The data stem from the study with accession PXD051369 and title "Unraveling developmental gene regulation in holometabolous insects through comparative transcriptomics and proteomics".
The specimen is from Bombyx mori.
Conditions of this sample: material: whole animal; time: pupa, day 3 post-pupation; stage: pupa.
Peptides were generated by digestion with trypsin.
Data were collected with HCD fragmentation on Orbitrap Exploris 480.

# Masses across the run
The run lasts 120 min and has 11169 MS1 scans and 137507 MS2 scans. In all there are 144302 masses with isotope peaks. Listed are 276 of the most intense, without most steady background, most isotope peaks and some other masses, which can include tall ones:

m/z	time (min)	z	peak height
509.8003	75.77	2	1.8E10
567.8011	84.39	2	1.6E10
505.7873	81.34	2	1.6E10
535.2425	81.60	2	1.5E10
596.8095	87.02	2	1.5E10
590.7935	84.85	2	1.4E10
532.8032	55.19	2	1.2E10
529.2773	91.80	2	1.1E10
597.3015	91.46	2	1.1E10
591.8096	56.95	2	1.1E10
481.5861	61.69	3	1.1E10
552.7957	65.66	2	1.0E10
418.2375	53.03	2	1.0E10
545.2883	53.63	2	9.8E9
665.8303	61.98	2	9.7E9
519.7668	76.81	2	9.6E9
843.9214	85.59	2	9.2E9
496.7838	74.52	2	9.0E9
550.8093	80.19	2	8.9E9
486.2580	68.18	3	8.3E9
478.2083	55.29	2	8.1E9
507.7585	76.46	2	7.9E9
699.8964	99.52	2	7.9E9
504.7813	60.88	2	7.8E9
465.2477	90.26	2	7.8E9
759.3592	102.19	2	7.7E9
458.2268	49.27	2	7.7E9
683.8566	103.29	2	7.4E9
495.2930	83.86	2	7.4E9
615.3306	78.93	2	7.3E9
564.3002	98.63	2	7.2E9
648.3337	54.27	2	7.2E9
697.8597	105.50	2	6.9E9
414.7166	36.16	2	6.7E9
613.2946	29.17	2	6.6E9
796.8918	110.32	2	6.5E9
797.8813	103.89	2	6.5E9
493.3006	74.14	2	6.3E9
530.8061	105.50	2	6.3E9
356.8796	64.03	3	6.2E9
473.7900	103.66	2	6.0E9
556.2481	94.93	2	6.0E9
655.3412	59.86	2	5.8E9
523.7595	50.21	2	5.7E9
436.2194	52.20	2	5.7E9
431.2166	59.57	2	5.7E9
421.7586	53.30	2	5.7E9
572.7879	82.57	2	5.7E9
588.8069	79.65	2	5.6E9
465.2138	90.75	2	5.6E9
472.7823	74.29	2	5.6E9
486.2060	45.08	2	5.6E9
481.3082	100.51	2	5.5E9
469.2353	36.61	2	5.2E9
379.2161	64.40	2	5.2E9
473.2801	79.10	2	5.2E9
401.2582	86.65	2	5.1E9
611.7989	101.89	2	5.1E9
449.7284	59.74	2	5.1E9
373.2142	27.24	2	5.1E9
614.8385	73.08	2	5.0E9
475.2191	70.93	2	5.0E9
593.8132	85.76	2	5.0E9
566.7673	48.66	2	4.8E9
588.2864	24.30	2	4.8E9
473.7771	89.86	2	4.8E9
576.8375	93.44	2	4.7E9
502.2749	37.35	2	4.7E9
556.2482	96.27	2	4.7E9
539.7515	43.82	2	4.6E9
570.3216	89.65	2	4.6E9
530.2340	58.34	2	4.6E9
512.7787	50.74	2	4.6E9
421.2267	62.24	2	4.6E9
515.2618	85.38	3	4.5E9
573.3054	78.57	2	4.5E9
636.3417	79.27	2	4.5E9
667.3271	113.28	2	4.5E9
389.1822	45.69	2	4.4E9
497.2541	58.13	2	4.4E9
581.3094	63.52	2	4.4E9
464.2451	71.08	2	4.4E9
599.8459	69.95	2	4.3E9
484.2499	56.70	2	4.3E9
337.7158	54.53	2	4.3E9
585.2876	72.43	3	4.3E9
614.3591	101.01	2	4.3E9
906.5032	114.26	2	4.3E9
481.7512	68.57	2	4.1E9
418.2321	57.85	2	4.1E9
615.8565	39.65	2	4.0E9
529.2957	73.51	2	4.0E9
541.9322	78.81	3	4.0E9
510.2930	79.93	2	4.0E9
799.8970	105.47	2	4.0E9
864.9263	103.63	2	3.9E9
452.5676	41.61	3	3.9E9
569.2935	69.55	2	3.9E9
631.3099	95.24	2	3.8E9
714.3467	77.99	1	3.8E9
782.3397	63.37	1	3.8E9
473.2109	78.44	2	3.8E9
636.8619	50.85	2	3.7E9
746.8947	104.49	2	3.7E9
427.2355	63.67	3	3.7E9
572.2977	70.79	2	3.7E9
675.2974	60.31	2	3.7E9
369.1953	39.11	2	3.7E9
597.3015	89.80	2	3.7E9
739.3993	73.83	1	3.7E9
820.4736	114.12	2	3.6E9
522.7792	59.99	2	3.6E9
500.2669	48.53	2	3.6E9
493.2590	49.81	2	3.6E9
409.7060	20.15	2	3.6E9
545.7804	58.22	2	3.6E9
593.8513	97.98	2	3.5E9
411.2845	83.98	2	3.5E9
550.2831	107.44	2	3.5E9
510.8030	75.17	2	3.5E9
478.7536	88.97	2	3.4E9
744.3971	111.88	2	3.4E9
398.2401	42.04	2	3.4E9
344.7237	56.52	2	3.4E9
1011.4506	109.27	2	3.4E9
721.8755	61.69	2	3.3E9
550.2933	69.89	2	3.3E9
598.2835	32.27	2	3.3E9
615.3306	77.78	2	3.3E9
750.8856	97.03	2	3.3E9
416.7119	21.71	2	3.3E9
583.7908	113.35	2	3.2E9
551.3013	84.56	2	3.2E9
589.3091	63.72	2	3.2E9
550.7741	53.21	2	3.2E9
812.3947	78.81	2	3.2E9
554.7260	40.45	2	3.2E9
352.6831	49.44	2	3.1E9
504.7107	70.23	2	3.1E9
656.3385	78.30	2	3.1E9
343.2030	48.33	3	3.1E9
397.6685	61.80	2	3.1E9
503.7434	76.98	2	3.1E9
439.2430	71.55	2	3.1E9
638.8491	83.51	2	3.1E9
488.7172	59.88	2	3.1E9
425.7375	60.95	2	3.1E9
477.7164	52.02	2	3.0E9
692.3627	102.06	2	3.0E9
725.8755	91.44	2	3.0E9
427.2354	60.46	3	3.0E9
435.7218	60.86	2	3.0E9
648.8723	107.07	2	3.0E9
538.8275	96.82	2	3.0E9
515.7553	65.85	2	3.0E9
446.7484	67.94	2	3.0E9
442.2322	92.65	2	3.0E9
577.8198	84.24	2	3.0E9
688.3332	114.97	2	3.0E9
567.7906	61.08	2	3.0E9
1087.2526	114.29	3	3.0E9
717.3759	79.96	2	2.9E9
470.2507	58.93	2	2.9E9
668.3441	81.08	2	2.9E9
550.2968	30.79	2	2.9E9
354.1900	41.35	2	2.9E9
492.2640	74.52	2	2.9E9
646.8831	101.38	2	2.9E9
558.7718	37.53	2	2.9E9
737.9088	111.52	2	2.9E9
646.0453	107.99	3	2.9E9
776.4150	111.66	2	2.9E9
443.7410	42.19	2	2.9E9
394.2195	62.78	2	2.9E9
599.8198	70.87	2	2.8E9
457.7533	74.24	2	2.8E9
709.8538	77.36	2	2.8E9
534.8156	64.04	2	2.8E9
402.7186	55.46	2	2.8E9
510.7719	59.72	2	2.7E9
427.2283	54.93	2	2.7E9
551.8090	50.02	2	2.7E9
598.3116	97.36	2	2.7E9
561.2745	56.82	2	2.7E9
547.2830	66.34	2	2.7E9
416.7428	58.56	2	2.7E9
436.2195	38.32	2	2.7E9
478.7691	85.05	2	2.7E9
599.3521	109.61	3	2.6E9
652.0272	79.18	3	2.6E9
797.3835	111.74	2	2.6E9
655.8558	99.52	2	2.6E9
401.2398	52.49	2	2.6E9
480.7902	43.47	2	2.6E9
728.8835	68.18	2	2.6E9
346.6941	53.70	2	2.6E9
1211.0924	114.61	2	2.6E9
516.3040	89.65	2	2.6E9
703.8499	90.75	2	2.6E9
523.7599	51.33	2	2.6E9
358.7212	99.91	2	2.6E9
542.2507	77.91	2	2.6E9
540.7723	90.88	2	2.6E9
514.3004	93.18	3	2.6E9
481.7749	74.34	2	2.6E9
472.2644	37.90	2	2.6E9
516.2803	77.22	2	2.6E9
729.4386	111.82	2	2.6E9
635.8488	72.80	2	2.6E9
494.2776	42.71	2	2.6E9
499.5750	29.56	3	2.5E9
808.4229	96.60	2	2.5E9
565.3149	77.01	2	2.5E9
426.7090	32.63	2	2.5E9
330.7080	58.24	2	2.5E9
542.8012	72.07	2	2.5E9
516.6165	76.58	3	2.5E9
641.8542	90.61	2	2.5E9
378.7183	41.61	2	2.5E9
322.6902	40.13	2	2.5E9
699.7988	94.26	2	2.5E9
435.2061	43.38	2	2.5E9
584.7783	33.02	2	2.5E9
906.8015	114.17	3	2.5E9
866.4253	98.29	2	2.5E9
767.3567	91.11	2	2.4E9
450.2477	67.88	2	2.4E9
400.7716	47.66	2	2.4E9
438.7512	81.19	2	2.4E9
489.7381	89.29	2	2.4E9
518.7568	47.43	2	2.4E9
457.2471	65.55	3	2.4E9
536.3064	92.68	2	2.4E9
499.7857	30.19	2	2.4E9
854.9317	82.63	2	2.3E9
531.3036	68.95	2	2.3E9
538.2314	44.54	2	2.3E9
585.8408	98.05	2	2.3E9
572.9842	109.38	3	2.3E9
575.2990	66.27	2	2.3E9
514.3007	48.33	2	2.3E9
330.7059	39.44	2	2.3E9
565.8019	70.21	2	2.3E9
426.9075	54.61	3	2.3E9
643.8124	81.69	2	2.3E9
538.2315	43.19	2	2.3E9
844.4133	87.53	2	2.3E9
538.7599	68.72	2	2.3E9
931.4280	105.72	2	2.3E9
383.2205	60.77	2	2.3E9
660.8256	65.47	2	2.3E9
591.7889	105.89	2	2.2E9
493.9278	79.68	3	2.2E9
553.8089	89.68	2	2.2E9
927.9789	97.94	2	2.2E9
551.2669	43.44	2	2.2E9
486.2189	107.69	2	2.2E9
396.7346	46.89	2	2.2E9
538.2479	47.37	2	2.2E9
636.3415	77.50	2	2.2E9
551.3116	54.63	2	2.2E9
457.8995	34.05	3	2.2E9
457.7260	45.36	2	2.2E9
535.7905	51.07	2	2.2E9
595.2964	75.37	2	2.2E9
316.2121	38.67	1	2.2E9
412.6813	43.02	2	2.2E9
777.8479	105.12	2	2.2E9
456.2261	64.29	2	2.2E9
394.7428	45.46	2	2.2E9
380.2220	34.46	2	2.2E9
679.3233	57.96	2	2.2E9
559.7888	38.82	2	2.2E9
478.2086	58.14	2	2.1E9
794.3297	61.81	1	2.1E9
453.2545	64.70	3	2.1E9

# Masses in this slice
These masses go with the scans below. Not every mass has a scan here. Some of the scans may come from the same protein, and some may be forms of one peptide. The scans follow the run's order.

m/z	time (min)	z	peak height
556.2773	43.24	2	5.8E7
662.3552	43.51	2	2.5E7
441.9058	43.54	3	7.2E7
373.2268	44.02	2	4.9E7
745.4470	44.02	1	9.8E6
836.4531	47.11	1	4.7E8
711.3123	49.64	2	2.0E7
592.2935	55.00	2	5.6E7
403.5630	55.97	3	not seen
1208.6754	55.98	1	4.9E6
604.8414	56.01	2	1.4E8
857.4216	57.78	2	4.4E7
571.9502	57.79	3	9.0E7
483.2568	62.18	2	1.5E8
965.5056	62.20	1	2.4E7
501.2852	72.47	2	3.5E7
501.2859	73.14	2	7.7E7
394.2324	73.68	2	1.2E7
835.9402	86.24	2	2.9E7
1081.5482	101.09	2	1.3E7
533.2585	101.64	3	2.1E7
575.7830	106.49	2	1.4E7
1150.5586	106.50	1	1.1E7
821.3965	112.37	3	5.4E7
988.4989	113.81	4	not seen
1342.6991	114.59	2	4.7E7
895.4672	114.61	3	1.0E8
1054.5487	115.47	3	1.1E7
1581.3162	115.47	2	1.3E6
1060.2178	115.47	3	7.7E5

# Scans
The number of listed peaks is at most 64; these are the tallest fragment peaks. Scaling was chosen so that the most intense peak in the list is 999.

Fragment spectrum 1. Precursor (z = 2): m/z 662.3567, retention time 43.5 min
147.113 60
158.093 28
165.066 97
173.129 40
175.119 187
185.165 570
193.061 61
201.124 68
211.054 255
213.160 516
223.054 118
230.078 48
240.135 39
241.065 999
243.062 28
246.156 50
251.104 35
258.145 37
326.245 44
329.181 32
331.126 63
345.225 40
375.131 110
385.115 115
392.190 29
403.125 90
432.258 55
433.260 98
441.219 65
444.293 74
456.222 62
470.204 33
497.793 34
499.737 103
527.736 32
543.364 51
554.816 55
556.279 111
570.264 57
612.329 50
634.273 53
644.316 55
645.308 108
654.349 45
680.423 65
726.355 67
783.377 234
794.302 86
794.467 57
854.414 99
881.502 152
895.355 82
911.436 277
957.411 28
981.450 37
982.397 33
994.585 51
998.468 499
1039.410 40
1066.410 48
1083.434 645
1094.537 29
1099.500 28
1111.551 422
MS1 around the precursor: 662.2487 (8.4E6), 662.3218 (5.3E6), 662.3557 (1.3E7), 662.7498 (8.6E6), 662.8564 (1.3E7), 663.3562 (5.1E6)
Fragment matches: y1-NH3 158.093; int LS-CO 173.129; y1 175.119; a2 185.165; int LS 201.124; b2 213.160; int LSG-H2O 240.135; int LSG 258.145; b3 326.245; int LSGA 329.181; y7^2+ 392.190; y3 441.219; y9^2+ 456.222; y10^2+ 499.737; y11^2+ 556.279; y4 570.264; y6 726.355; y7 783.377; y8 854.414; y9 911.436; y10-NH3 981.450; y10 998.468; y11 1111.551
Likeliest peptide: IVLSGAGGVEHER
ID confidence: confident
Protein: Mitochondrial-processing peptidase subunit beta (A0A8R2GE06)

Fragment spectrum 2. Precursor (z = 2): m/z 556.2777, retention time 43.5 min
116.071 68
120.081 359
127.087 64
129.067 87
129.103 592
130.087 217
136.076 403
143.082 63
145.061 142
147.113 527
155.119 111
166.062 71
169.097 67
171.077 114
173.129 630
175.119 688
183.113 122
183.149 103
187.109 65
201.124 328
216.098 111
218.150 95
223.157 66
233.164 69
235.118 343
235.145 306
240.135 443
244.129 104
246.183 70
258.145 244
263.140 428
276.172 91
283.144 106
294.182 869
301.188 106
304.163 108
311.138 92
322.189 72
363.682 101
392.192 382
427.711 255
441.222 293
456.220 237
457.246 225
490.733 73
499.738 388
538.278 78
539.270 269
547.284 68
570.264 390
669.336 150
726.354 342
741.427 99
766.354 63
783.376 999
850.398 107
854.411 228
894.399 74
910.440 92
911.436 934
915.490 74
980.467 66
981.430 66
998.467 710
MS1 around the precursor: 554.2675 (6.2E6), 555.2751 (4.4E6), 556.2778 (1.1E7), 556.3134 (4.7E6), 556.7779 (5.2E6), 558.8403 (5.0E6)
Relative to scan 1, the neutral mass is about 212.16 Da lighter. The peaks in common include scan 1's y6, y7, y7^2+, y8, y9, y9^2+, y10 and y10^2+.
Fragment matches: int GA 129.067; int SG 145.061; a2 173.129; y1 175.119; b2-H2O 183.113; b2 201.124; int SGA 216.098; b3-H2O 240.135; b3 258.145; y2 304.163; y6^2+ 363.682; y7^2+ 392.192; y8^2+ 427.711; y3 441.222; y9^2+ 456.220; y10-H2O^2+ 490.733; y10^2+ 499.738; y4 570.264; y5 669.336; y6 726.354; y7-NH3 766.354; y7 783.376; y8 854.411; y9 911.436; y10 998.467
Likeliest peptide: LSGAGGVEHER
ID confidence: confident
Protein: Mitochondrial-processing peptidase subunit beta (A0A8R2GE06)

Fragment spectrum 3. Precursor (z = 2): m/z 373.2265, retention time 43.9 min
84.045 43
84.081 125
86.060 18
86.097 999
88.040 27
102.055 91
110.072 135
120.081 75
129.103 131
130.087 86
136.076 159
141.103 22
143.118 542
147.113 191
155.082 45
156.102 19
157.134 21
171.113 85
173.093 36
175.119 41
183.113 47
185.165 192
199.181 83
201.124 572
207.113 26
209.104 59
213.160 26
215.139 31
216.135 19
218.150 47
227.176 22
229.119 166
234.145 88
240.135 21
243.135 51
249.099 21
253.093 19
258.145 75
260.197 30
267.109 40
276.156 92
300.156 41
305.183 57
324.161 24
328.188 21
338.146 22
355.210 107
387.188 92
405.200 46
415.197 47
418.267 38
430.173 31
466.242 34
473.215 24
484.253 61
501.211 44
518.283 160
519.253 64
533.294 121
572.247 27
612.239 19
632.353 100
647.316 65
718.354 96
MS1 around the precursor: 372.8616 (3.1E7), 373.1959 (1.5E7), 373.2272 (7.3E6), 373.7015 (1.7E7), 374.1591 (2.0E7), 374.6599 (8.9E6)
Fragment matches: immonium K-NH3 84.081; immonium L/I 86.097; immonium D 88.040; y1-H2O 129.103; y1-NH3 130.087; y1 147.113; a2 185.165; y4-NH3^2+ 201.124; b2 213.160; y2-H2O 216.135; int DL 229.119; y2 234.145; y5-H2O^2+ 258.145; int DLA 300.156; y3 305.183; b3 328.188; int DLAS 387.188; y4 418.267; y5 533.294
Likeliest peptide: LVDLASK
ID confidence: fairly confident
Protein: Mitochondrial-processing peptidase subunit beta (A0A8R2GE06)

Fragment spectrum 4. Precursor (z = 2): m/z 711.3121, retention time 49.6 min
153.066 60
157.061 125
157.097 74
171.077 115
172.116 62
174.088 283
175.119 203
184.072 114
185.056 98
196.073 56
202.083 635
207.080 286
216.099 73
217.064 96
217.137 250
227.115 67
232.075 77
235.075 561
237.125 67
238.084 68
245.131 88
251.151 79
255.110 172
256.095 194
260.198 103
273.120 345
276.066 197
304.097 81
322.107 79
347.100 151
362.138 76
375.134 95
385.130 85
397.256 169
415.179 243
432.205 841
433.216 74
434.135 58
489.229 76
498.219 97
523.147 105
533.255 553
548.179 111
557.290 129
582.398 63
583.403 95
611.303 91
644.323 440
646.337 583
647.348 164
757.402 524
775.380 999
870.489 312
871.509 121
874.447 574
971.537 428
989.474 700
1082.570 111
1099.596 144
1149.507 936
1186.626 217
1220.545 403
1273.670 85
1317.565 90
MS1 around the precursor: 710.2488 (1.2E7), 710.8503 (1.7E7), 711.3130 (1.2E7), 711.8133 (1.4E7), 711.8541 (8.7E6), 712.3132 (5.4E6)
Fragment matches: a2 174.088; y1 175.119; b2-H2O 184.072; b2-NH3 185.056; b2 202.083; int AC(+57.02) 232.075; b3-H2O 255.110; b3-NH3 256.095; b3 273.120; int C(+57.02)D 276.066; int C(+57.02)DV 375.134; y3-NH3 415.179; y3 432.205; int SAC(+57.02)D 434.135; y4 533.255; b5 548.179; y5 646.337; y6 775.380; y7 874.447; y8 989.474; y9 1149.507; y10 1220.545
Likeliest peptide: NSAC(+57.02)DVELTPC(+57.02)R
ID confidence: confident
Protein: Mitochondrial-processing peptidase subunit beta (A0A8R2GE06)
Probably mixed in: M(+15.99)SSQTLLSC(+57.02)HLK/2 at m/z 710.85, with b2 235.075; y2 260.198; b3 322.107; y3 397.256; y4 557.290; y5 644.323; y6 757.402; y7 870.489; y8 971.537; y9 1099.596; y10 1186.626; y11 1273.670

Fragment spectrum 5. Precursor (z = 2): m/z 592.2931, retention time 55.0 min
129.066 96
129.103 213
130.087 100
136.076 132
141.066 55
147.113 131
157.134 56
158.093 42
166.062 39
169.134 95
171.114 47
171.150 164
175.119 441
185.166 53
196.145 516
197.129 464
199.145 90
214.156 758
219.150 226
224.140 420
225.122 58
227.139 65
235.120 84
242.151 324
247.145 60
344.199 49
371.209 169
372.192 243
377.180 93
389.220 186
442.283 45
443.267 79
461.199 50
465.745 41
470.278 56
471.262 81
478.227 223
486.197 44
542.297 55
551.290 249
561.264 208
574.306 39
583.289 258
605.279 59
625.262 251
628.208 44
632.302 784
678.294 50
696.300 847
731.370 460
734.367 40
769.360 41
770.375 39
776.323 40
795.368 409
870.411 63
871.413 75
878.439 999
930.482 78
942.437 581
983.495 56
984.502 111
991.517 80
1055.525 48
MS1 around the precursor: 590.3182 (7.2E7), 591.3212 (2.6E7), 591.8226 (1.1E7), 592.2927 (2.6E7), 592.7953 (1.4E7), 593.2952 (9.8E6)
Fragment matches: y1-NH3 158.093; int VA 171.114; y1 175.119; a2 214.156; int FV-CO 219.150; b2-H2O 224.140; b2-NH3 225.122; b2 242.151; int FV 247.145; b3-H2O 371.209; b3-NH3 372.192; y3 377.180; b3 389.220; y4-NH3 461.199; b4-H2O 470.278; b4-NH3 471.262; y4 478.227; b5-NH3 542.297; y5-CH4SO 561.264; precursor-H2O^2+ 583.289; y5 625.262; y6-CH4SO 632.302; y6-H2O 678.294; y6 696.300; y7-CH4SO 731.370; y7 795.368; y8-CH4SO 878.439; y8 942.437; y9 1055.525
Likeliest peptide: QLFVAM(+15.99)TSDR
ID confidence: confident
Protein: ATP synthase subunit gamma (732965, Q1HPX4)

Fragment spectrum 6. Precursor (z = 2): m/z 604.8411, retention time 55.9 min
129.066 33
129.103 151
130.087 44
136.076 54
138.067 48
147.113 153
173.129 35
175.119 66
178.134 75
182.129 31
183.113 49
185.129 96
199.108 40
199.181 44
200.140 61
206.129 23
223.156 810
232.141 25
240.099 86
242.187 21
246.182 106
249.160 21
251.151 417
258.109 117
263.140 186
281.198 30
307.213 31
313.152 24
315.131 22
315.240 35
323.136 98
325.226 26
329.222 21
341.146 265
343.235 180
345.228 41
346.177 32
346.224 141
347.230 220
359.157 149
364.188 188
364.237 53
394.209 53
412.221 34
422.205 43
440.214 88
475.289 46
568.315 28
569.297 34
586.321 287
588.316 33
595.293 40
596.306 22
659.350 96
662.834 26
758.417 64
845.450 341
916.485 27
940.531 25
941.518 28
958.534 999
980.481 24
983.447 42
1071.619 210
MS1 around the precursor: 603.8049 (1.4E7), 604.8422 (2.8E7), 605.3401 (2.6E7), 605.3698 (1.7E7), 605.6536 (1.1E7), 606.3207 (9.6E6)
Fragment matches: y1 175.119; a2 223.156; y2 232.141; b2 251.151; int ANE 315.131; y3 345.228; b3-H2O 346.224; b3 364.237; y5 588.316; y6 659.350; y7 758.417; y8 845.450; y9-H2O 940.531; y9 958.534; y10 1071.619
Likeliest peptide: HIISVANEIGR
ID confidence: confident
Protein: ATP synthase subunit gamma (732965, Q1HPX4)

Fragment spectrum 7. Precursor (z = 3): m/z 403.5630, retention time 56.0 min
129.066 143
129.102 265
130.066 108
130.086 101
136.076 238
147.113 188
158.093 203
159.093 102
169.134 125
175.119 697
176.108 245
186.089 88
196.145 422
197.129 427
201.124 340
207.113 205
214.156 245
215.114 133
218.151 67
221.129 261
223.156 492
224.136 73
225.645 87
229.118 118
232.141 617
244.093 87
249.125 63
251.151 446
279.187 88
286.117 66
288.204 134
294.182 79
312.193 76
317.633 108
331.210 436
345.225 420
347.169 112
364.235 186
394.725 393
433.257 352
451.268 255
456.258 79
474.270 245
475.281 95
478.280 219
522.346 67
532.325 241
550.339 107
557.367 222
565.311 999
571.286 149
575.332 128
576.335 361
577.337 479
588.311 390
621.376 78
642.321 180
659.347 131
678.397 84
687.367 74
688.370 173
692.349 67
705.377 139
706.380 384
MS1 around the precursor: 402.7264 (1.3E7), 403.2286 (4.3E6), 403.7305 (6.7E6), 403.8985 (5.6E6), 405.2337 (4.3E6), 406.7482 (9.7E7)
The same neutral mass as scan 6, at another charge and at about the same time. Shared peaks include scan 6's b2, b3, y1, y2, y3, y5 and y6.
Fragment matches: y1-NH3 158.093; y1 175.119; y2-NH3 215.114; a2 223.156; y2 232.141; b2 251.151; y3 345.225; b3 364.235; b4-H2O 433.257; b4 451.268; y4-H2O 456.258; y4 474.270; b5-H2O 532.325; b5 550.339; y5-NH3 571.286; y5 588.311; b6 621.376; y6-NH3 642.321; y6 659.347
Likeliest peptide: HIISVANEIGR
ID confidence: confident
Protein: ATP synthase subunit gamma (732965, Q1HPX4)
Probably mixed in: QISFGVR/2 at m/z 403.73, with y3 331.210; y4 478.280; y5 565.311; y6 678.397

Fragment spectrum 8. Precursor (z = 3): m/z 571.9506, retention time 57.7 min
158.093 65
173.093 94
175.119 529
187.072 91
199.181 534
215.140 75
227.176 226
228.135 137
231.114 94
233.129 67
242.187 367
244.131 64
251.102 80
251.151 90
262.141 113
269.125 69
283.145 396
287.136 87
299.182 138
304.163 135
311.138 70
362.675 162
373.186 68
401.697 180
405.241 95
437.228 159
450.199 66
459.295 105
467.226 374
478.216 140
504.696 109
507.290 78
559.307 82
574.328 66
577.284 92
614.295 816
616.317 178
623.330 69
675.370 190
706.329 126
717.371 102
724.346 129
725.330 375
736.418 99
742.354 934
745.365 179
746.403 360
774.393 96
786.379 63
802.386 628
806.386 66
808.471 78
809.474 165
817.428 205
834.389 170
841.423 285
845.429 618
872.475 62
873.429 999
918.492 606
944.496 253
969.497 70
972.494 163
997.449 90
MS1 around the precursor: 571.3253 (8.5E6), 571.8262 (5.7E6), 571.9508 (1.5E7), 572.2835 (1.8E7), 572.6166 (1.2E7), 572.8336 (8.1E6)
Fragment matches: y1-NH3 158.093; y1 175.119; int GE 187.072; int VQ 228.135; int FY-CO 283.145; y2-NH3 287.136; b3 299.182; y2 304.163; int FY 311.138; y5-H2O^2+ 362.675; b7^2+ 373.186; b8^2+ 401.697; y3-NH3 450.199; y3 467.226; y4 614.295; b6 616.317; a7 717.371; y5-H2O 724.346; y5-NH3 725.330; y5 742.354; b7 745.365; a8 774.393; y13^2+ 786.379; b8 802.386; y6 841.423; a9 845.429; b9 873.429; a10 944.496; b10 972.494
Likeliest peptide: AARPYGEGAVQFYER
ID confidence: confident
Protein: ATP synthase subunit gamma (732965, Q1HPX4)

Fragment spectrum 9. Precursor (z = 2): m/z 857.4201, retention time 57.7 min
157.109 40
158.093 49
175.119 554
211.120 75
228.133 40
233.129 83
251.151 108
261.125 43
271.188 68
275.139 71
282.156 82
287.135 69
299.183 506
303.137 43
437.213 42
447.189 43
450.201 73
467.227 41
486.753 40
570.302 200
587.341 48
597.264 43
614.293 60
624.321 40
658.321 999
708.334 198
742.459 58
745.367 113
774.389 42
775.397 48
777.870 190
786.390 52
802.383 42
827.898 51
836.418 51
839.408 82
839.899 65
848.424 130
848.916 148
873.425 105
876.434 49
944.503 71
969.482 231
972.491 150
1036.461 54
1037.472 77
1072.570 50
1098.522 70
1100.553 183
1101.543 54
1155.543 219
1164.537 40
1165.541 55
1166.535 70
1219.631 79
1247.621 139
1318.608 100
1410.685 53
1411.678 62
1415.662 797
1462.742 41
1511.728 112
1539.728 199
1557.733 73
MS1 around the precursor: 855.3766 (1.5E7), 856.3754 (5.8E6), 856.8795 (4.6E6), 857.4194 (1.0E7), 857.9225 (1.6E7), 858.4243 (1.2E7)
Same neutral mass as scan 8, in a different charge state and at about the same time. Recurring here: that scan's b7, b8, b9, b10, y1, y3, y4 and y13^2+.
Fragment matches: y1-H2O 157.109; y1-NH3 158.093; y1 175.119; int VQ 228.133; int PY-CO 233.129; int PY 261.125; a3 271.188; b3-NH3 282.156; y2-NH3 287.135; b3 299.183; b9^2+ 437.213; int PYGE 447.189; y3-NH3 450.201; y3 467.227; b10^2+ 486.753; y4-NH3 597.264; y4 614.293; b12^2+ 624.321; y12^2+ 708.334; b7 745.367; a8 774.389; y13-NH3^2+ 777.870; y13^2+ 786.390; b8 802.383; precursor-H2O^2+ 848.424; precursor-NH3^2+ 848.916; b9 873.425; a10 944.503; y8 969.482; b10 972.491; y9 1098.522; b11 1100.553; y10 1155.543; a12 1219.631; b12 1247.621; y11 1318.608; b13 1410.685; b13 iso1 1411.678; y12 1415.662; a14 1511.728; b14 1539.728
Likeliest peptide: AARPYGEGAVQFYER
ID confidence: confident
Protein: ATP synthase subunit gamma (732965, Q1HPX4)

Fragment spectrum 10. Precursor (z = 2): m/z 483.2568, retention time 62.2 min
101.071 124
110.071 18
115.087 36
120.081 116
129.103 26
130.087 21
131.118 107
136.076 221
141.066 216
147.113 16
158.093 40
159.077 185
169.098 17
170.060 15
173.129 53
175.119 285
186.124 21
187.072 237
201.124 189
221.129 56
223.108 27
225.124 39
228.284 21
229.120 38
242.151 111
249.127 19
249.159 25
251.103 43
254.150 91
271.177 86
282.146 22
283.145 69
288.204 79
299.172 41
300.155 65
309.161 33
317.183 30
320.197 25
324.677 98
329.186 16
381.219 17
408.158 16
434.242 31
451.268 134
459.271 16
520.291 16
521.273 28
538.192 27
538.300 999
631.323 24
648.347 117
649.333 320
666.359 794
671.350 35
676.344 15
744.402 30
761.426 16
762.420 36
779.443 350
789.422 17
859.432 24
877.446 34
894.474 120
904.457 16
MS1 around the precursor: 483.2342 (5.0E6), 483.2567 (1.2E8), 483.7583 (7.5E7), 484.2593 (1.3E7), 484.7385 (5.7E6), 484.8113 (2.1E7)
Fragment matches: immonium Q 101.071; immonium Y 136.076; y1-NH3 158.093; a2 159.077; y1 175.119; b2 187.072; int DL-CO 201.124; int SY-CO 223.108; int DL 229.120; int LQ 242.151; int SY 251.103; y2-NH3 271.177; b3-H2O 282.146; y2 288.204; b3 300.155; y5-H2O^2+ 324.677; int LQS 329.186; y6-H2O^2+ 381.219; y3-NH3 434.242; y3 451.268; y4-H2O 520.291; y4-NH3 521.273; y4 538.300; y5-H2O 648.347; y5-NH3 649.333; y5 666.359; y6-H2O 761.426; y6-NH3 762.420; y6 779.443; y7-NH3 877.446; y7 894.474
Likeliest peptide: ADLQSYIR
ID confidence: confident
Protein: Mitochondrial-processing peptidase subunit beta (A0A8R2GE06)

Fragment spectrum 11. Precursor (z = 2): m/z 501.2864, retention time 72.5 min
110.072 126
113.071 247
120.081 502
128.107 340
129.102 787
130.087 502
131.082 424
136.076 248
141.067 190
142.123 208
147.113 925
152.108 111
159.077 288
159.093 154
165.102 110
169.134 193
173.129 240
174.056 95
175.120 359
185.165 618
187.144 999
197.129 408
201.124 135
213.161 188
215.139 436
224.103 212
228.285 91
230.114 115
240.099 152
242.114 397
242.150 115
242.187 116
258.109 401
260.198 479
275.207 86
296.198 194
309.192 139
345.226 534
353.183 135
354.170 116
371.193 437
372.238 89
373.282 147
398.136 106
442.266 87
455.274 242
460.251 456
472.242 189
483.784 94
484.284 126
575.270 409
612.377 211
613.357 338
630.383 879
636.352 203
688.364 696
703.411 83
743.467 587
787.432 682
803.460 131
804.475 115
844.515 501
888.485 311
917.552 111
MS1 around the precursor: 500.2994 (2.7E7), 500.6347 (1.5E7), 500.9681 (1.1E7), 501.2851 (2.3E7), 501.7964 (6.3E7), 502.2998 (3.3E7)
Fragment matches: y1 175.120; a2 187.144; b2-H2O 197.129; b2 215.139; b3-H2O 296.198; y3 345.226; y4 460.251; y5 575.270; y6 688.364; y7 787.432; y8 888.485
Likeliest peptide: LTVLDN(+0.98)GLR
ID confidence: confident
Protein: Mitochondrial-processing peptidase subunit beta (A0A8R2GE06)

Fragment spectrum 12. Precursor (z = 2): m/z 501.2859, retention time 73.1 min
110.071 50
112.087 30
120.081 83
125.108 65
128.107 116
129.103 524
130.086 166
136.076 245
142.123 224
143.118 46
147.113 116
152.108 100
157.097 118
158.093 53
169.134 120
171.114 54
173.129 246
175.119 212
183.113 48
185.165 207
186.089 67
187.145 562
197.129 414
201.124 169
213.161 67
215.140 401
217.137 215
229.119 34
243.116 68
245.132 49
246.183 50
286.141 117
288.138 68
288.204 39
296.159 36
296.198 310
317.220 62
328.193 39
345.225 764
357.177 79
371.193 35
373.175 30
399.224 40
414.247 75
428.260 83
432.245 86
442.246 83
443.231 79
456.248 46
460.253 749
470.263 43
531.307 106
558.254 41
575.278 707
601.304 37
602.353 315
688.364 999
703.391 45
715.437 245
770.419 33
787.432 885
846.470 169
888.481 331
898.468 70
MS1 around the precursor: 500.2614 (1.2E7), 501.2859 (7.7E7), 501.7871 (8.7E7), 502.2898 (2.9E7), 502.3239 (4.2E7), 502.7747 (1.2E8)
The same precursor as scan 11. Shared peaks include scan 11's b2, y1, y3, y4, y5, y6, y7 and y8.
Fragment matches: immonium R-NH3 112.087; int GL-CO 143.118; y1-NH3 158.093; int GL 171.114; int TV-CO 173.129; y1 175.119; int TV-H2O 183.113; int VL-CO 185.165; a2 187.145; b2-H2O 197.129; int TV 201.124; int VL 213.161; b2 215.140; int LD 229.119; int N(+0.98)GL 286.141; y2 288.204; b3-H2O 296.198; y3 345.225; y4 460.253; y5-NH3 558.254; y5 575.278; y6 688.364; y7 787.432; y8 888.481
Likeliest peptide: LTVLDN(+0.98)GLR
ID confidence: confident
Protein: Mitochondrial-processing peptidase subunit beta (A0A8R2GE06)

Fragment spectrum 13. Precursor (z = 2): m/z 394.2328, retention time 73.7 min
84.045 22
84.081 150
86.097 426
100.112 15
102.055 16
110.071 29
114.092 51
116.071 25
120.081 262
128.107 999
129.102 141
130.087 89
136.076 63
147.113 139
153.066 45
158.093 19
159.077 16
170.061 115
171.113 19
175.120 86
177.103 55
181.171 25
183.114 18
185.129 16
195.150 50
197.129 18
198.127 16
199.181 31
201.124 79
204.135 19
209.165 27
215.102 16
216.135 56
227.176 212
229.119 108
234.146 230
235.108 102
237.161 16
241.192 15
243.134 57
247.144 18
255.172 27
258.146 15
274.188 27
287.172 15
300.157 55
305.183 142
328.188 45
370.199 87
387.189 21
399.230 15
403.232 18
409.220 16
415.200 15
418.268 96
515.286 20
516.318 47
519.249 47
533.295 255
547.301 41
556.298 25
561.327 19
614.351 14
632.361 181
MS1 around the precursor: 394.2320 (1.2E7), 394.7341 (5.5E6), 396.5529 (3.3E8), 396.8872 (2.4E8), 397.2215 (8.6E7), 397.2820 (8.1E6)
Relative to scan 3, the neutral mass is about 42.01 Da heavier. Recurring here: that scan's y1, y2, y3, y4 and y5. Moved by the same mass: that scan's b2 to 255.172, b3 to 370.199.
Fragment matches: immonium K-NH3 84.081; immonium L/I 86.097; a1 128.107; y1-H2O 129.102; y1-NH3 130.087; y1 147.113; int AS 159.077; int LA 185.129; y4-NH3^2+ 201.124; int VD 215.102; y2-H2O 216.135; a2 227.176; int DL 229.119; y2 234.146; b2-H2O 237.161; b2 255.172; y5-H2O^2+ 258.146; y3-H2O 287.172; int DLA 300.157; y3 305.183; int VDL 328.188; b3 370.199; int DLAS 387.189; y4 418.268; y5-H2O 515.286; y5 533.295; y6-H2O 614.351; y6 632.361
Likeliest peptide: (+42.01)-LVDLASK
ID confidence: fairly confident
Protein: Mitochondrial-processing peptidase subunit beta (A0A8R2GE06)

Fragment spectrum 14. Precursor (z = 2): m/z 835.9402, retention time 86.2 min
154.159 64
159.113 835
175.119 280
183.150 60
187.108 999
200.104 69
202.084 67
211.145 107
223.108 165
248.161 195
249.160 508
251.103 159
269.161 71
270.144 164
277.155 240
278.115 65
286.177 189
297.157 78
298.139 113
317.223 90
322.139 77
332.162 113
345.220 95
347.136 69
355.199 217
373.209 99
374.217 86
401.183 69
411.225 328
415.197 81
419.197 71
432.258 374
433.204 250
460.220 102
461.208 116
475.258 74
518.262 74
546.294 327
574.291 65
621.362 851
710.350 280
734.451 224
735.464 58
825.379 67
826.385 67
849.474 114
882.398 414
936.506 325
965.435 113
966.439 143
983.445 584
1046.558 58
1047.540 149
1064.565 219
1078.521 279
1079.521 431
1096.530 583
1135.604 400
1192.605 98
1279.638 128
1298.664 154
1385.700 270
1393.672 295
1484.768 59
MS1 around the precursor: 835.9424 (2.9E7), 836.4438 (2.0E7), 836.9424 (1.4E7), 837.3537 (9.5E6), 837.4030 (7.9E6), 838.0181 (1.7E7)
Fragment matches: a2 159.113; int LP-CO 183.150; b2 187.108; int AQ 200.104; int LP 211.145; int SY-CO 223.108; y2 248.161; int LY-CO 249.160; int SY 251.103; int LY 277.155; b3 286.177; int SYA 322.139; b4-H2O 355.199; b4 373.209; y3 411.225; int PLYT 475.258; b5-H2O 518.262; y5 621.362; y6 734.451; y7 849.474; y8 936.506; y9-H2O 1046.558; y9-NH3 1047.540; y9 1064.565; y10 1135.604; y11 1298.664; y12 1385.700; y13 1484.768
Likeliest peptide: SVVSYAQSDLPLYTK
ID confidence: confident
Protein: ATP synthase subunit gamma (732965, Q1HPX4)

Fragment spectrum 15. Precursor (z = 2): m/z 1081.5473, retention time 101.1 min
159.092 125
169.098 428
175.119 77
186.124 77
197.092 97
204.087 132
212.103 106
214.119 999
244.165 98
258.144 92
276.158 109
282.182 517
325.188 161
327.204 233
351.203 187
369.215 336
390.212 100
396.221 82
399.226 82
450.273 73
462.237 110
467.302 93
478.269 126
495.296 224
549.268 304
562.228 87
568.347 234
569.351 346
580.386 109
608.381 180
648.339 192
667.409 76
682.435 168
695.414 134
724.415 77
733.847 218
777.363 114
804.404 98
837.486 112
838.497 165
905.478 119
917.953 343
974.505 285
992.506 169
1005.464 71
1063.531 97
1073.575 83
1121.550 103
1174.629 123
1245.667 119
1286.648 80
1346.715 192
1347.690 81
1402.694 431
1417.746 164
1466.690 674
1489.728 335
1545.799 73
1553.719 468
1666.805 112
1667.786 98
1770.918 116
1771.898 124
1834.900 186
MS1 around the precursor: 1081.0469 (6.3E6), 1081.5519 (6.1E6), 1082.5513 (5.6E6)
Fragment matches: immonium W 159.092; int PA 169.098; a2 186.124; b2-NH3 197.092; b2 214.119; y2-H2O 258.144; y2 276.158; int LPA 282.182; int NLP 325.188; b3 327.204; int PALS 369.215; int LSPT 399.226; y3 462.237; a5 467.302; b5-NH3 478.269; b5 495.296; y4 549.268; a6 580.386; b6 608.381; y5 648.339; b7 695.414; y13^2+ 733.847; y14^2+ 777.363; y8 905.478; y17^2+ 917.953; y18^2+ 974.505; y9 992.506; y10 1121.550; y13-CH4SO 1402.694; y13 1466.690; y14-CH4SO 1489.728; y14 1553.719; y15 1666.805; y17 1834.900
Likeliest peptide: VNLPALSPTM(+15.99)ESGSIVSWEK at M+1
ID confidence: fairly confident
Protein: dihydrolipoyllysine-residue acetyltransferase (A0A8R2DPL8)

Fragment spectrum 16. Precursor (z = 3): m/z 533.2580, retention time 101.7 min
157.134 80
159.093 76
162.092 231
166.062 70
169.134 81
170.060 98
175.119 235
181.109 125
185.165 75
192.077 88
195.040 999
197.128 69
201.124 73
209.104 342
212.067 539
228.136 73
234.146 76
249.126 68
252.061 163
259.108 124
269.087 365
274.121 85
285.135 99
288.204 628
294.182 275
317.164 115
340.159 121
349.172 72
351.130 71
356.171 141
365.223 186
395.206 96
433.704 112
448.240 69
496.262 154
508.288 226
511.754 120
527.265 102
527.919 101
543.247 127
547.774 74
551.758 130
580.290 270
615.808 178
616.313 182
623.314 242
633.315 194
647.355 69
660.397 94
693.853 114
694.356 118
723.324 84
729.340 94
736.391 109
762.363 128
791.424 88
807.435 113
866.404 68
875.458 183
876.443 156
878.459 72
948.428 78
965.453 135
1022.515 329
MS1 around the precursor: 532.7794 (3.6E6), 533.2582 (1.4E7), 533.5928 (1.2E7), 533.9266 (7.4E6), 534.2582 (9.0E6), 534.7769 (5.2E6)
Fragment matches: int AH-CO 181.109; b2-NH3 195.040; int AH 209.104; b2 212.067; int GVA 228.136; b3-NH3 252.061; b3 269.087; int HF 285.135; y2 294.182; y5^2+ 317.164; b4-NH3 351.130; int AHF 356.171; y3 365.223; y4 496.262; y8^2+ 511.754; int HFLE 527.265; b10-NH3^2+ 543.247; b10^2+ 551.758; y9^2+ 580.290; y10^2+ 615.808; y10^2+ iso1 616.313; y5 633.315; y12^2+ 693.853; y12^2+ iso1 694.356; b7 723.324; y6 762.363; y7 875.458; b9-NH3 948.428; b9 965.453; y8 1022.515
Likeliest peptide: N(-17.03)NGVAHFLEHMAFK
ID confidence: doubtful
Other candidates: NN(-17.03)GVAHFLEHMAFK [doubtful]
Localization is not certain.
Protein: Mitochondrial-processing peptidase subunit beta (A0A8R2GE06), if the peptide is right

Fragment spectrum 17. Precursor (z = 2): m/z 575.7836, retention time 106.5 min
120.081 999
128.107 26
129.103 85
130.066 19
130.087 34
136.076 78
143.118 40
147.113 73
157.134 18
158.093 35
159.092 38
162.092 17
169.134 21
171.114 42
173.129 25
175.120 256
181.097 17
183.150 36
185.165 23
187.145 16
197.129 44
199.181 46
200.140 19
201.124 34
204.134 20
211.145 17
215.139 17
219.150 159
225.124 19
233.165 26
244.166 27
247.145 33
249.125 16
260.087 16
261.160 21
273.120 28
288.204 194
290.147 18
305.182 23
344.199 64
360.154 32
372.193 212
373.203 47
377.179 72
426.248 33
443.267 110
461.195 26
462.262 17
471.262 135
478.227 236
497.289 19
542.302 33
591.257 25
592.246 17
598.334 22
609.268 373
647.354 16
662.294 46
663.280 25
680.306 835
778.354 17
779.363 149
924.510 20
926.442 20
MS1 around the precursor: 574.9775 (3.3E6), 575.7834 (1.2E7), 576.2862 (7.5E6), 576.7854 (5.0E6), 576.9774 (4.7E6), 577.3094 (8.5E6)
Compared with scan 5, the neutral mass is about 33.02 Da lighter. Shared peaks include that scan's y1, y3 and y4.
Fragment matches: immonium F 120.081; int VA-CO 143.118; y1-NH3 158.093; int VA 171.114; y1 175.120; a2 197.129; int FV-CO 219.150; b2 225.124; int LF-CO 233.165; int FV 247.145; int LF 261.160; y2-NH3 273.120; y2 290.147; a3 344.199; y3-NH3 360.154; b3 372.193; y3 377.179; a4 443.267; b4 471.262; y4 478.227; b5 542.302; y5-H2O 591.257; y5-NH3 592.246; y5 609.268; y6-H2O 662.294; y6-NH3 663.280; y6 680.306; y8 926.442
Likeliest peptide: (-17.03)-QLFVAMTSDR
ID confidence: confident
Protein: ATP synthase subunit gamma (732965, Q1HPX4)

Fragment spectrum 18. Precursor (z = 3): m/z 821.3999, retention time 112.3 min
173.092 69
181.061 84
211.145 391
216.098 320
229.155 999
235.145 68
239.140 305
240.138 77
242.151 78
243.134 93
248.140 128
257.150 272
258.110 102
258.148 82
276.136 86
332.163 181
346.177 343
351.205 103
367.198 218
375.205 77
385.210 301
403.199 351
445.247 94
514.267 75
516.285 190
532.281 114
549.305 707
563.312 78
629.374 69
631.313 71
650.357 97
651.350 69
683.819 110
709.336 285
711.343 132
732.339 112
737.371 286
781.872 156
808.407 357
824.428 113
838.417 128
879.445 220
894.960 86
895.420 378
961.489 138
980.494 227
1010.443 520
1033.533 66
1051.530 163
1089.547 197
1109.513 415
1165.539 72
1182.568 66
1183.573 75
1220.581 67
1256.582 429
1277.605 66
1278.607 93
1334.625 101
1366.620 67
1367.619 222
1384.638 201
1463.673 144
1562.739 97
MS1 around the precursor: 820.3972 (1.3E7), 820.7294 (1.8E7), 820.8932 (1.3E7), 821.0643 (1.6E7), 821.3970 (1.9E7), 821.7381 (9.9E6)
Fragment matches: b2 216.098; y3-NH3 346.177; y6 711.343; y13^2+ 732.339; y14^2+ 781.872; y7 824.428; y15^2+ 838.417; y16^2+ 894.960; y8 961.489; y10 1089.547; y11 1220.581; y12 1334.625; y13 1463.673; y14 1562.739
Likeliest peptide: SQTDLELLVENMGAHLNAYTSR
ID confidence: fairly confident
Protein: Mitochondrial-processing peptidase subunit beta (A0A8R2GE06)

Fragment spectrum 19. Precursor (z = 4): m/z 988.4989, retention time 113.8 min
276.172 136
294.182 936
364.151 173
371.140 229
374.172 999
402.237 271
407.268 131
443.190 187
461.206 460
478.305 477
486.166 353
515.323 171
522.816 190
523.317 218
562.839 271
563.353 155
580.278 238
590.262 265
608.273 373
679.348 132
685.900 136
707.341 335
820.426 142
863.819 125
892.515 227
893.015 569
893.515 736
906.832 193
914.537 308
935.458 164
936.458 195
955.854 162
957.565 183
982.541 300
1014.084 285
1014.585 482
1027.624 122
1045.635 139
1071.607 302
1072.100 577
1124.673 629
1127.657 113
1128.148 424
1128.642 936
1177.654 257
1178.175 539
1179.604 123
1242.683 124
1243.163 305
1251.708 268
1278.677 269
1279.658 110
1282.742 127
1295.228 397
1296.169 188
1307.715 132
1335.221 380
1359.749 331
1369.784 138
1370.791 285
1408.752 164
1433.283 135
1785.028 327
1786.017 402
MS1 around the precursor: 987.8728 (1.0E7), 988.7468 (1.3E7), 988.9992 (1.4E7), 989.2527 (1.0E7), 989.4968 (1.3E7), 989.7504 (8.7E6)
Fragment matches: b3-H2O 371.140; y4 402.237; b4-H2O 486.166; y5 515.323; y11^2+ 562.839; y9 914.537; y10 1027.624; y11 1124.673; y13 1282.742
Likeliest peptide: EMQDVESNLQEVVFDHLHATAFQGTPLGQTILGPTK
ID confidence: tentative
Protein: Mitochondrial-processing peptidase subunit beta (A0A8R2GE06), if the peptide is right

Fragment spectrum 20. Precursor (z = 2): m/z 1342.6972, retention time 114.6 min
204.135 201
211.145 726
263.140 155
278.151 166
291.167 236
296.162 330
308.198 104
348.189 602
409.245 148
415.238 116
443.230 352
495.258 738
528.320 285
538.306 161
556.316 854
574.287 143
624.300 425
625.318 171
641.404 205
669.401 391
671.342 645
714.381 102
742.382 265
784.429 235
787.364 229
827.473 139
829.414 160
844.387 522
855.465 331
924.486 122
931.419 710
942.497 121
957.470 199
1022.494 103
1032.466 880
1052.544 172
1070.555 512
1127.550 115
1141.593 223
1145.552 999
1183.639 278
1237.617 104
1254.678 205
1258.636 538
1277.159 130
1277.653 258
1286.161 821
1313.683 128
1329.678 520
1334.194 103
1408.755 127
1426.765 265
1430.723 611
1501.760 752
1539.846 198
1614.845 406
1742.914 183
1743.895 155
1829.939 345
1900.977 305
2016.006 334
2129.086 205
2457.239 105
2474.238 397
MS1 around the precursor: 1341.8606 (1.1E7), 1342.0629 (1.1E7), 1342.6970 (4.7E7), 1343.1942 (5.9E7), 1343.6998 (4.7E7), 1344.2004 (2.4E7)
Fragment matches: y2 204.135; b2 211.145; int PPT-H2O 278.151; y3 291.167; int PPT 296.162; b3 308.198; y4 348.189; b4 409.245; int PPTF 443.230; y5 495.258; a5 528.320; b5-H2O 538.306; b5 556.316; int PTFLD 574.287; y6 624.300; a6 641.404; b6 669.401; int PPTFLD 671.342; y15-H2O^2+ 742.382; b7 784.429; y7 787.364; a8 827.473; y8 844.387; b8 855.465; b9-H2O 924.486; y9 931.419; b9 942.497; y10 1032.466; b10-H2O 1052.544; b10 1070.555; y11-H2O 1127.550; y11 1145.552; b11 1183.639; b12 1254.678; y12 1258.636; y25-H2O^2+ 1277.159; y25-NH3^2+ 1277.653; y25^2+ 1286.161; y13 1329.678; precursor-NH3^2+ 1334.194; b14-H2O 1408.755; b14 1426.765; y14 1430.723; y15 1501.760; b15 1539.846; y16 1614.845; y17 1742.914; y18 1829.939; y19 1900.977; y20 2016.006; y21 2129.086; y24-NH3 2457.239; y24 2474.238
Likeliest peptide: LPPTFLDASQLATAILTSGYEFGSGK
ID confidence: confident
Protein: ATP synthase subunit gamma (732965, Q1HPX4)

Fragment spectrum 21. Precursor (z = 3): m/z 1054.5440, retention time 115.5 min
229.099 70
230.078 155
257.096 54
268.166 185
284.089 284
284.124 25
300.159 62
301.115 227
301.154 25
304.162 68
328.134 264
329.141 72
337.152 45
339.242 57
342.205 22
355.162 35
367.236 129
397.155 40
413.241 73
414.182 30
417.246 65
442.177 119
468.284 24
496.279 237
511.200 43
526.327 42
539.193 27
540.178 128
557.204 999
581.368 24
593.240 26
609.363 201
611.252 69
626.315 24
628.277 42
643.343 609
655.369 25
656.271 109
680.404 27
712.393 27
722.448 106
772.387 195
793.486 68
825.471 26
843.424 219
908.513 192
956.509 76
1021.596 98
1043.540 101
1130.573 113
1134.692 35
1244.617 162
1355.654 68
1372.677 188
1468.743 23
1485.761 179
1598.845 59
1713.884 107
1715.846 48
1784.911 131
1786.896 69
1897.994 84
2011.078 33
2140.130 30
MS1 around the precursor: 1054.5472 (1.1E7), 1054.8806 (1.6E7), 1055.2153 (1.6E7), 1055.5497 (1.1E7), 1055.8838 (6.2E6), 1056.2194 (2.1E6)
Fragment matches: a2 229.099; int ND 230.078; b2 257.096; int PVA 268.166; int AVE 300.159; int AND 301.115; y2 304.162; b3 328.134; int VEI 342.205; int VPVA 367.236; int AVEI 413.241; a4 414.182; y3 417.246; b4 442.177; int PVAVE 496.279; b5-H2O 539.193; b5-NH3 540.178; b5 557.204; int PVAVEI 609.363; y5-NH3 626.315; a6 628.277; y5 643.343; b6 656.271; y6 772.387; y7 843.424; y8 956.509; y9 1043.540; y10 1130.573; y11 1244.617; y12-NH3 1355.654; y12 1372.677; y13-NH3 1468.743; y13 1485.761; y14 1598.845; y15 1713.884; y16 1784.911; y17 1897.994; y18 2011.078; y19 2140.130
Likeliest peptide: C(+39.99)LANDVPVAVEILADIIQNSSLAEPEIER
ID confidence: leaning
Protein: Mitochondrial-processing peptidase subunit beta (A0A8R2GE06), if the peptide is right

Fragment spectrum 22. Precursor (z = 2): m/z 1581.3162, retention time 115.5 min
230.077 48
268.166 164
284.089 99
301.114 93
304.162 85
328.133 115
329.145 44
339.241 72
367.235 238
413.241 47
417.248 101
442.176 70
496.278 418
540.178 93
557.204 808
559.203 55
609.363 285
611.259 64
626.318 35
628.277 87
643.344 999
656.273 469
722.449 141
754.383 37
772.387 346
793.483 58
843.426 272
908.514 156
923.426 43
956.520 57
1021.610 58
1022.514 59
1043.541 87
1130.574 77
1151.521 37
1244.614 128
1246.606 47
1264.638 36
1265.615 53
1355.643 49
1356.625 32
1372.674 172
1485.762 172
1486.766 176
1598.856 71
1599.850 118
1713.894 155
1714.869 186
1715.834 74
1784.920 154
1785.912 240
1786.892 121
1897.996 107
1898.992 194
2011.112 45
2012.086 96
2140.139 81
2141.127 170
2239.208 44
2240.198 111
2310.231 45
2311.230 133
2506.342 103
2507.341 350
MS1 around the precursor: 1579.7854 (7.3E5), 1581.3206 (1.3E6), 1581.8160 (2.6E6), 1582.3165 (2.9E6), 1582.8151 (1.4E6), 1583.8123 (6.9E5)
Fragment matches: int ND 230.077; int PVA 268.166; int AND 301.114; y2 304.162; b3 328.133; int NDV 329.145; int VPVA 367.235; int AVEI 413.241; y3 417.248; b4 442.176; int PVAVE 496.278; b5-NH3 540.178; b5 557.204; int PVAVEI 609.363; y5-NH3 626.318; a6 628.277; y5 643.344; b6 656.273; y6-H2O 754.383; y6 772.387; y7 843.426; b9 923.426; y8 956.520; b10 1022.514; y9 1043.541; y10 1130.574; y11 1244.614; b12-H2O 1246.606; b12 1264.638; y12-NH3 1355.643; y12 1372.674; y13 1485.762; y13 iso1 1486.766; y14 1598.856; y14 iso1 1599.850; y15 1713.894; y16 1784.920; y16 iso1 1785.912; y17 1897.996; y17 iso1 1898.992; y19 2140.139; y19 iso1 2141.127; y20 2239.208; y20 iso1 2240.198; y21 2310.231; y23 2506.342
Likeliest peptide: C(+39.99)LANDVPVAVEILADIIQNSSLAEPEIER
ID confidence: leaning
Protein: Mitochondrial-processing peptidase subunit beta (A0A8R2GE06), if the peptide is right

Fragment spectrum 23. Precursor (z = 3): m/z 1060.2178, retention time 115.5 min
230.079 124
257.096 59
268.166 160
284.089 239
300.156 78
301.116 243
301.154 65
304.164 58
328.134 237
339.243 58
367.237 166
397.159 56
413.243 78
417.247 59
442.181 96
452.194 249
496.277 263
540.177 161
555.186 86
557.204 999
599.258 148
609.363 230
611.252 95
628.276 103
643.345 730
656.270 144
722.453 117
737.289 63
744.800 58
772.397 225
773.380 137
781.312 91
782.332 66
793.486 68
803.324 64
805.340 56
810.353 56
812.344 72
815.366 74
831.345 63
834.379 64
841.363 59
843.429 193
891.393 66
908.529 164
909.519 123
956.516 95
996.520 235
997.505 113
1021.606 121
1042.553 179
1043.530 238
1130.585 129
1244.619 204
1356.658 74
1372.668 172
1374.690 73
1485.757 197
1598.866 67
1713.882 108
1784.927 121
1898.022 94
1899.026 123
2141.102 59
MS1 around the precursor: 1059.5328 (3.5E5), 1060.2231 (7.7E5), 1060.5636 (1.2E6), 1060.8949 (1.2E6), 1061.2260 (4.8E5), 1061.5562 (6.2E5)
Fragment matches: int ND 230.079; int PVA 268.166; int AVE 300.156; int AND 301.116; y2 304.164; int VPVA 367.237; int AVEI 413.243; y3 417.247; b4-NH3 442.181; b5-NH3 557.204; int PVAVEI 609.363; y5 643.345; b6-NH3 656.270; y6 772.397; y7 843.429; y8 956.516; y9 1043.530; y10 1130.585; y11 1244.619; y12 1372.668; y13 1485.757; y14 1598.866; y15 1713.882; y16 1784.927; y17 1898.022; y17 iso1 1899.026
Likeliest peptide: C(+57.02)LANDVPVAVEILADIIQNSSLAEPEIER
ID confidence: confident
Protein: Mitochondrial-processing peptidase subunit beta (A0A8R2GE06)

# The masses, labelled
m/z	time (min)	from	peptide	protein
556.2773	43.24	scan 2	LSGAGGVEHER	Mitochondrial-processing peptidase subunit beta (A0A8R2GE06)
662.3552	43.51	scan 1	IVLSGAGGVEHER	Mitochondrial-processing peptidase subunit beta (A0A8R2GE06)
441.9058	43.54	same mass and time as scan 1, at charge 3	IVLSGAGGVEHER	Mitochondrial-processing peptidase subunit beta (A0A8R2GE06)
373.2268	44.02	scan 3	LVDLASK	Mitochondrial-processing peptidase subunit beta (A0A8R2GE06)
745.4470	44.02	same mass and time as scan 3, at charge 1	LVDLASK	Mitochondrial-processing peptidase subunit beta (A0A8R2GE06)
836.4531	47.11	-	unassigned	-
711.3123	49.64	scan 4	NSAC(+57.02)DVELTPC(+57.02)R	Mitochondrial-processing peptidase subunit beta (A0A8R2GE06)
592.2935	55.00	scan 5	QLFVAM(+15.99)TSDR	ATP synthase subunit gamma (Q1HPX4)
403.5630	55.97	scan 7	HIISVANEIGR	ATP synthase subunit gamma (Q1HPX4)
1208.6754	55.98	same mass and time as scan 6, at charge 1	HIISVANEIGR	ATP synthase subunit gamma (Q1HPX4)
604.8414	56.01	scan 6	HIISVANEIGR	ATP synthase subunit gamma (Q1HPX4)
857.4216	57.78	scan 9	AARPYGEGAVQFYER	ATP synthase subunit gamma (Q1HPX4)
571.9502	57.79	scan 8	AARPYGEGAVQFYER	ATP synthase subunit gamma (Q1HPX4)
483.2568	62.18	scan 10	ADLQSYIR	Mitochondrial-processing peptidase subunit beta (A0A8R2GE06)
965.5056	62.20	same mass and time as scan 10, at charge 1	ADLQSYIR	Mitochondrial-processing peptidase subunit beta (A0A8R2GE06)
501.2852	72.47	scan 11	LTVLDN(+0.98)GLR	Mitochondrial-processing peptidase subunit beta (A0A8R2GE06)
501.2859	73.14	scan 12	LTVLDN(+0.98)GLR	Mitochondrial-processing peptidase subunit beta (A0A8R2GE06)
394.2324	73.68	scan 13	(+42.01)-LVDLASK	Mitochondrial-processing peptidase subunit beta (A0A8R2GE06)
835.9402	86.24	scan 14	SVVSYAQSDLPLYTK	ATP synthase subunit gamma (Q1HPX4)
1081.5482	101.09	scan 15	VNLPALSPTM(+15.99)ESGSIVSWEK at M+1	dihydrolipoyllysine-residue acetyltransferase (A0A8R2DPL8)
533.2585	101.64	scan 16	N(-17.03)NGVAHFLEHMAFK (only a guess)	Mitochondrial-processing peptidase subunit beta (A0A8R2GE06), if the peptide is right
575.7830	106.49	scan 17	(-17.03)-QLFVAMTSDR	ATP synthase subunit gamma (Q1HPX4)
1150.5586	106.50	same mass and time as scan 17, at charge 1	(-17.03)-QLFVAMTSDR	ATP synthase subunit gamma (Q1HPX4)
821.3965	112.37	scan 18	SQTDLELLVENMGAHLNAYTSR	Mitochondrial-processing peptidase subunit beta (A0A8R2GE06)
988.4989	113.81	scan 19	EMQDVESNLQEVVFDHLHATAFQGTPLGQTILGPTK (uncertain)	Mitochondrial-processing peptidase subunit beta (A0A8R2GE06), if the peptide is right
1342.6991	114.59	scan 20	LPPTFLDASQLATAILTSGYEFGSGK	ATP synthase subunit gamma (Q1HPX4)
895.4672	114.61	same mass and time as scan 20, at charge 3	LPPTFLDASQLATAILTSGYEFGSGK	ATP synthase subunit gamma (Q1HPX4)
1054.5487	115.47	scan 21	C(+39.99)LANDVPVAVEILADIIQNSSLAEPEIER (uncertain)	Mitochondrial-processing peptidase subunit beta (A0A8R2GE06), if the peptide is right
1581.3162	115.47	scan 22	C(+39.99)LANDVPVAVEILADIIQNSSLAEPEIER (uncertain)	Mitochondrial-processing peptidase subunit beta (A0A8R2GE06), if the peptide is right
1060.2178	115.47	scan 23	C(+57.02)LANDVPVAVEILADIIQNSSLAEPEIER	Mitochondrial-processing peptidase subunit beta (A0A8R2GE06)

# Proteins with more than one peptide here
- Scans 1, 2, 3, 4, 10, 11, 12, 13, 18 and 23: 8 peptides of Mitochondrial-processing peptidase subunit beta (A0A8R2GE06). These scans cover residues 39-47, 94-115, 124-152, 203-210, 218-237 and 244-255 of its 466 residues. Scans 16, 19, 21 and 22 may belong here too.
- Scans 5, 6, 7, 8, 9, 14, 17 and 20: 5 peptides of ATP synthase subunit gamma (732965, Q1HPX4). These scans cover residues 65-79, 91-100, 146-182 and 190-204 of its 296 residues.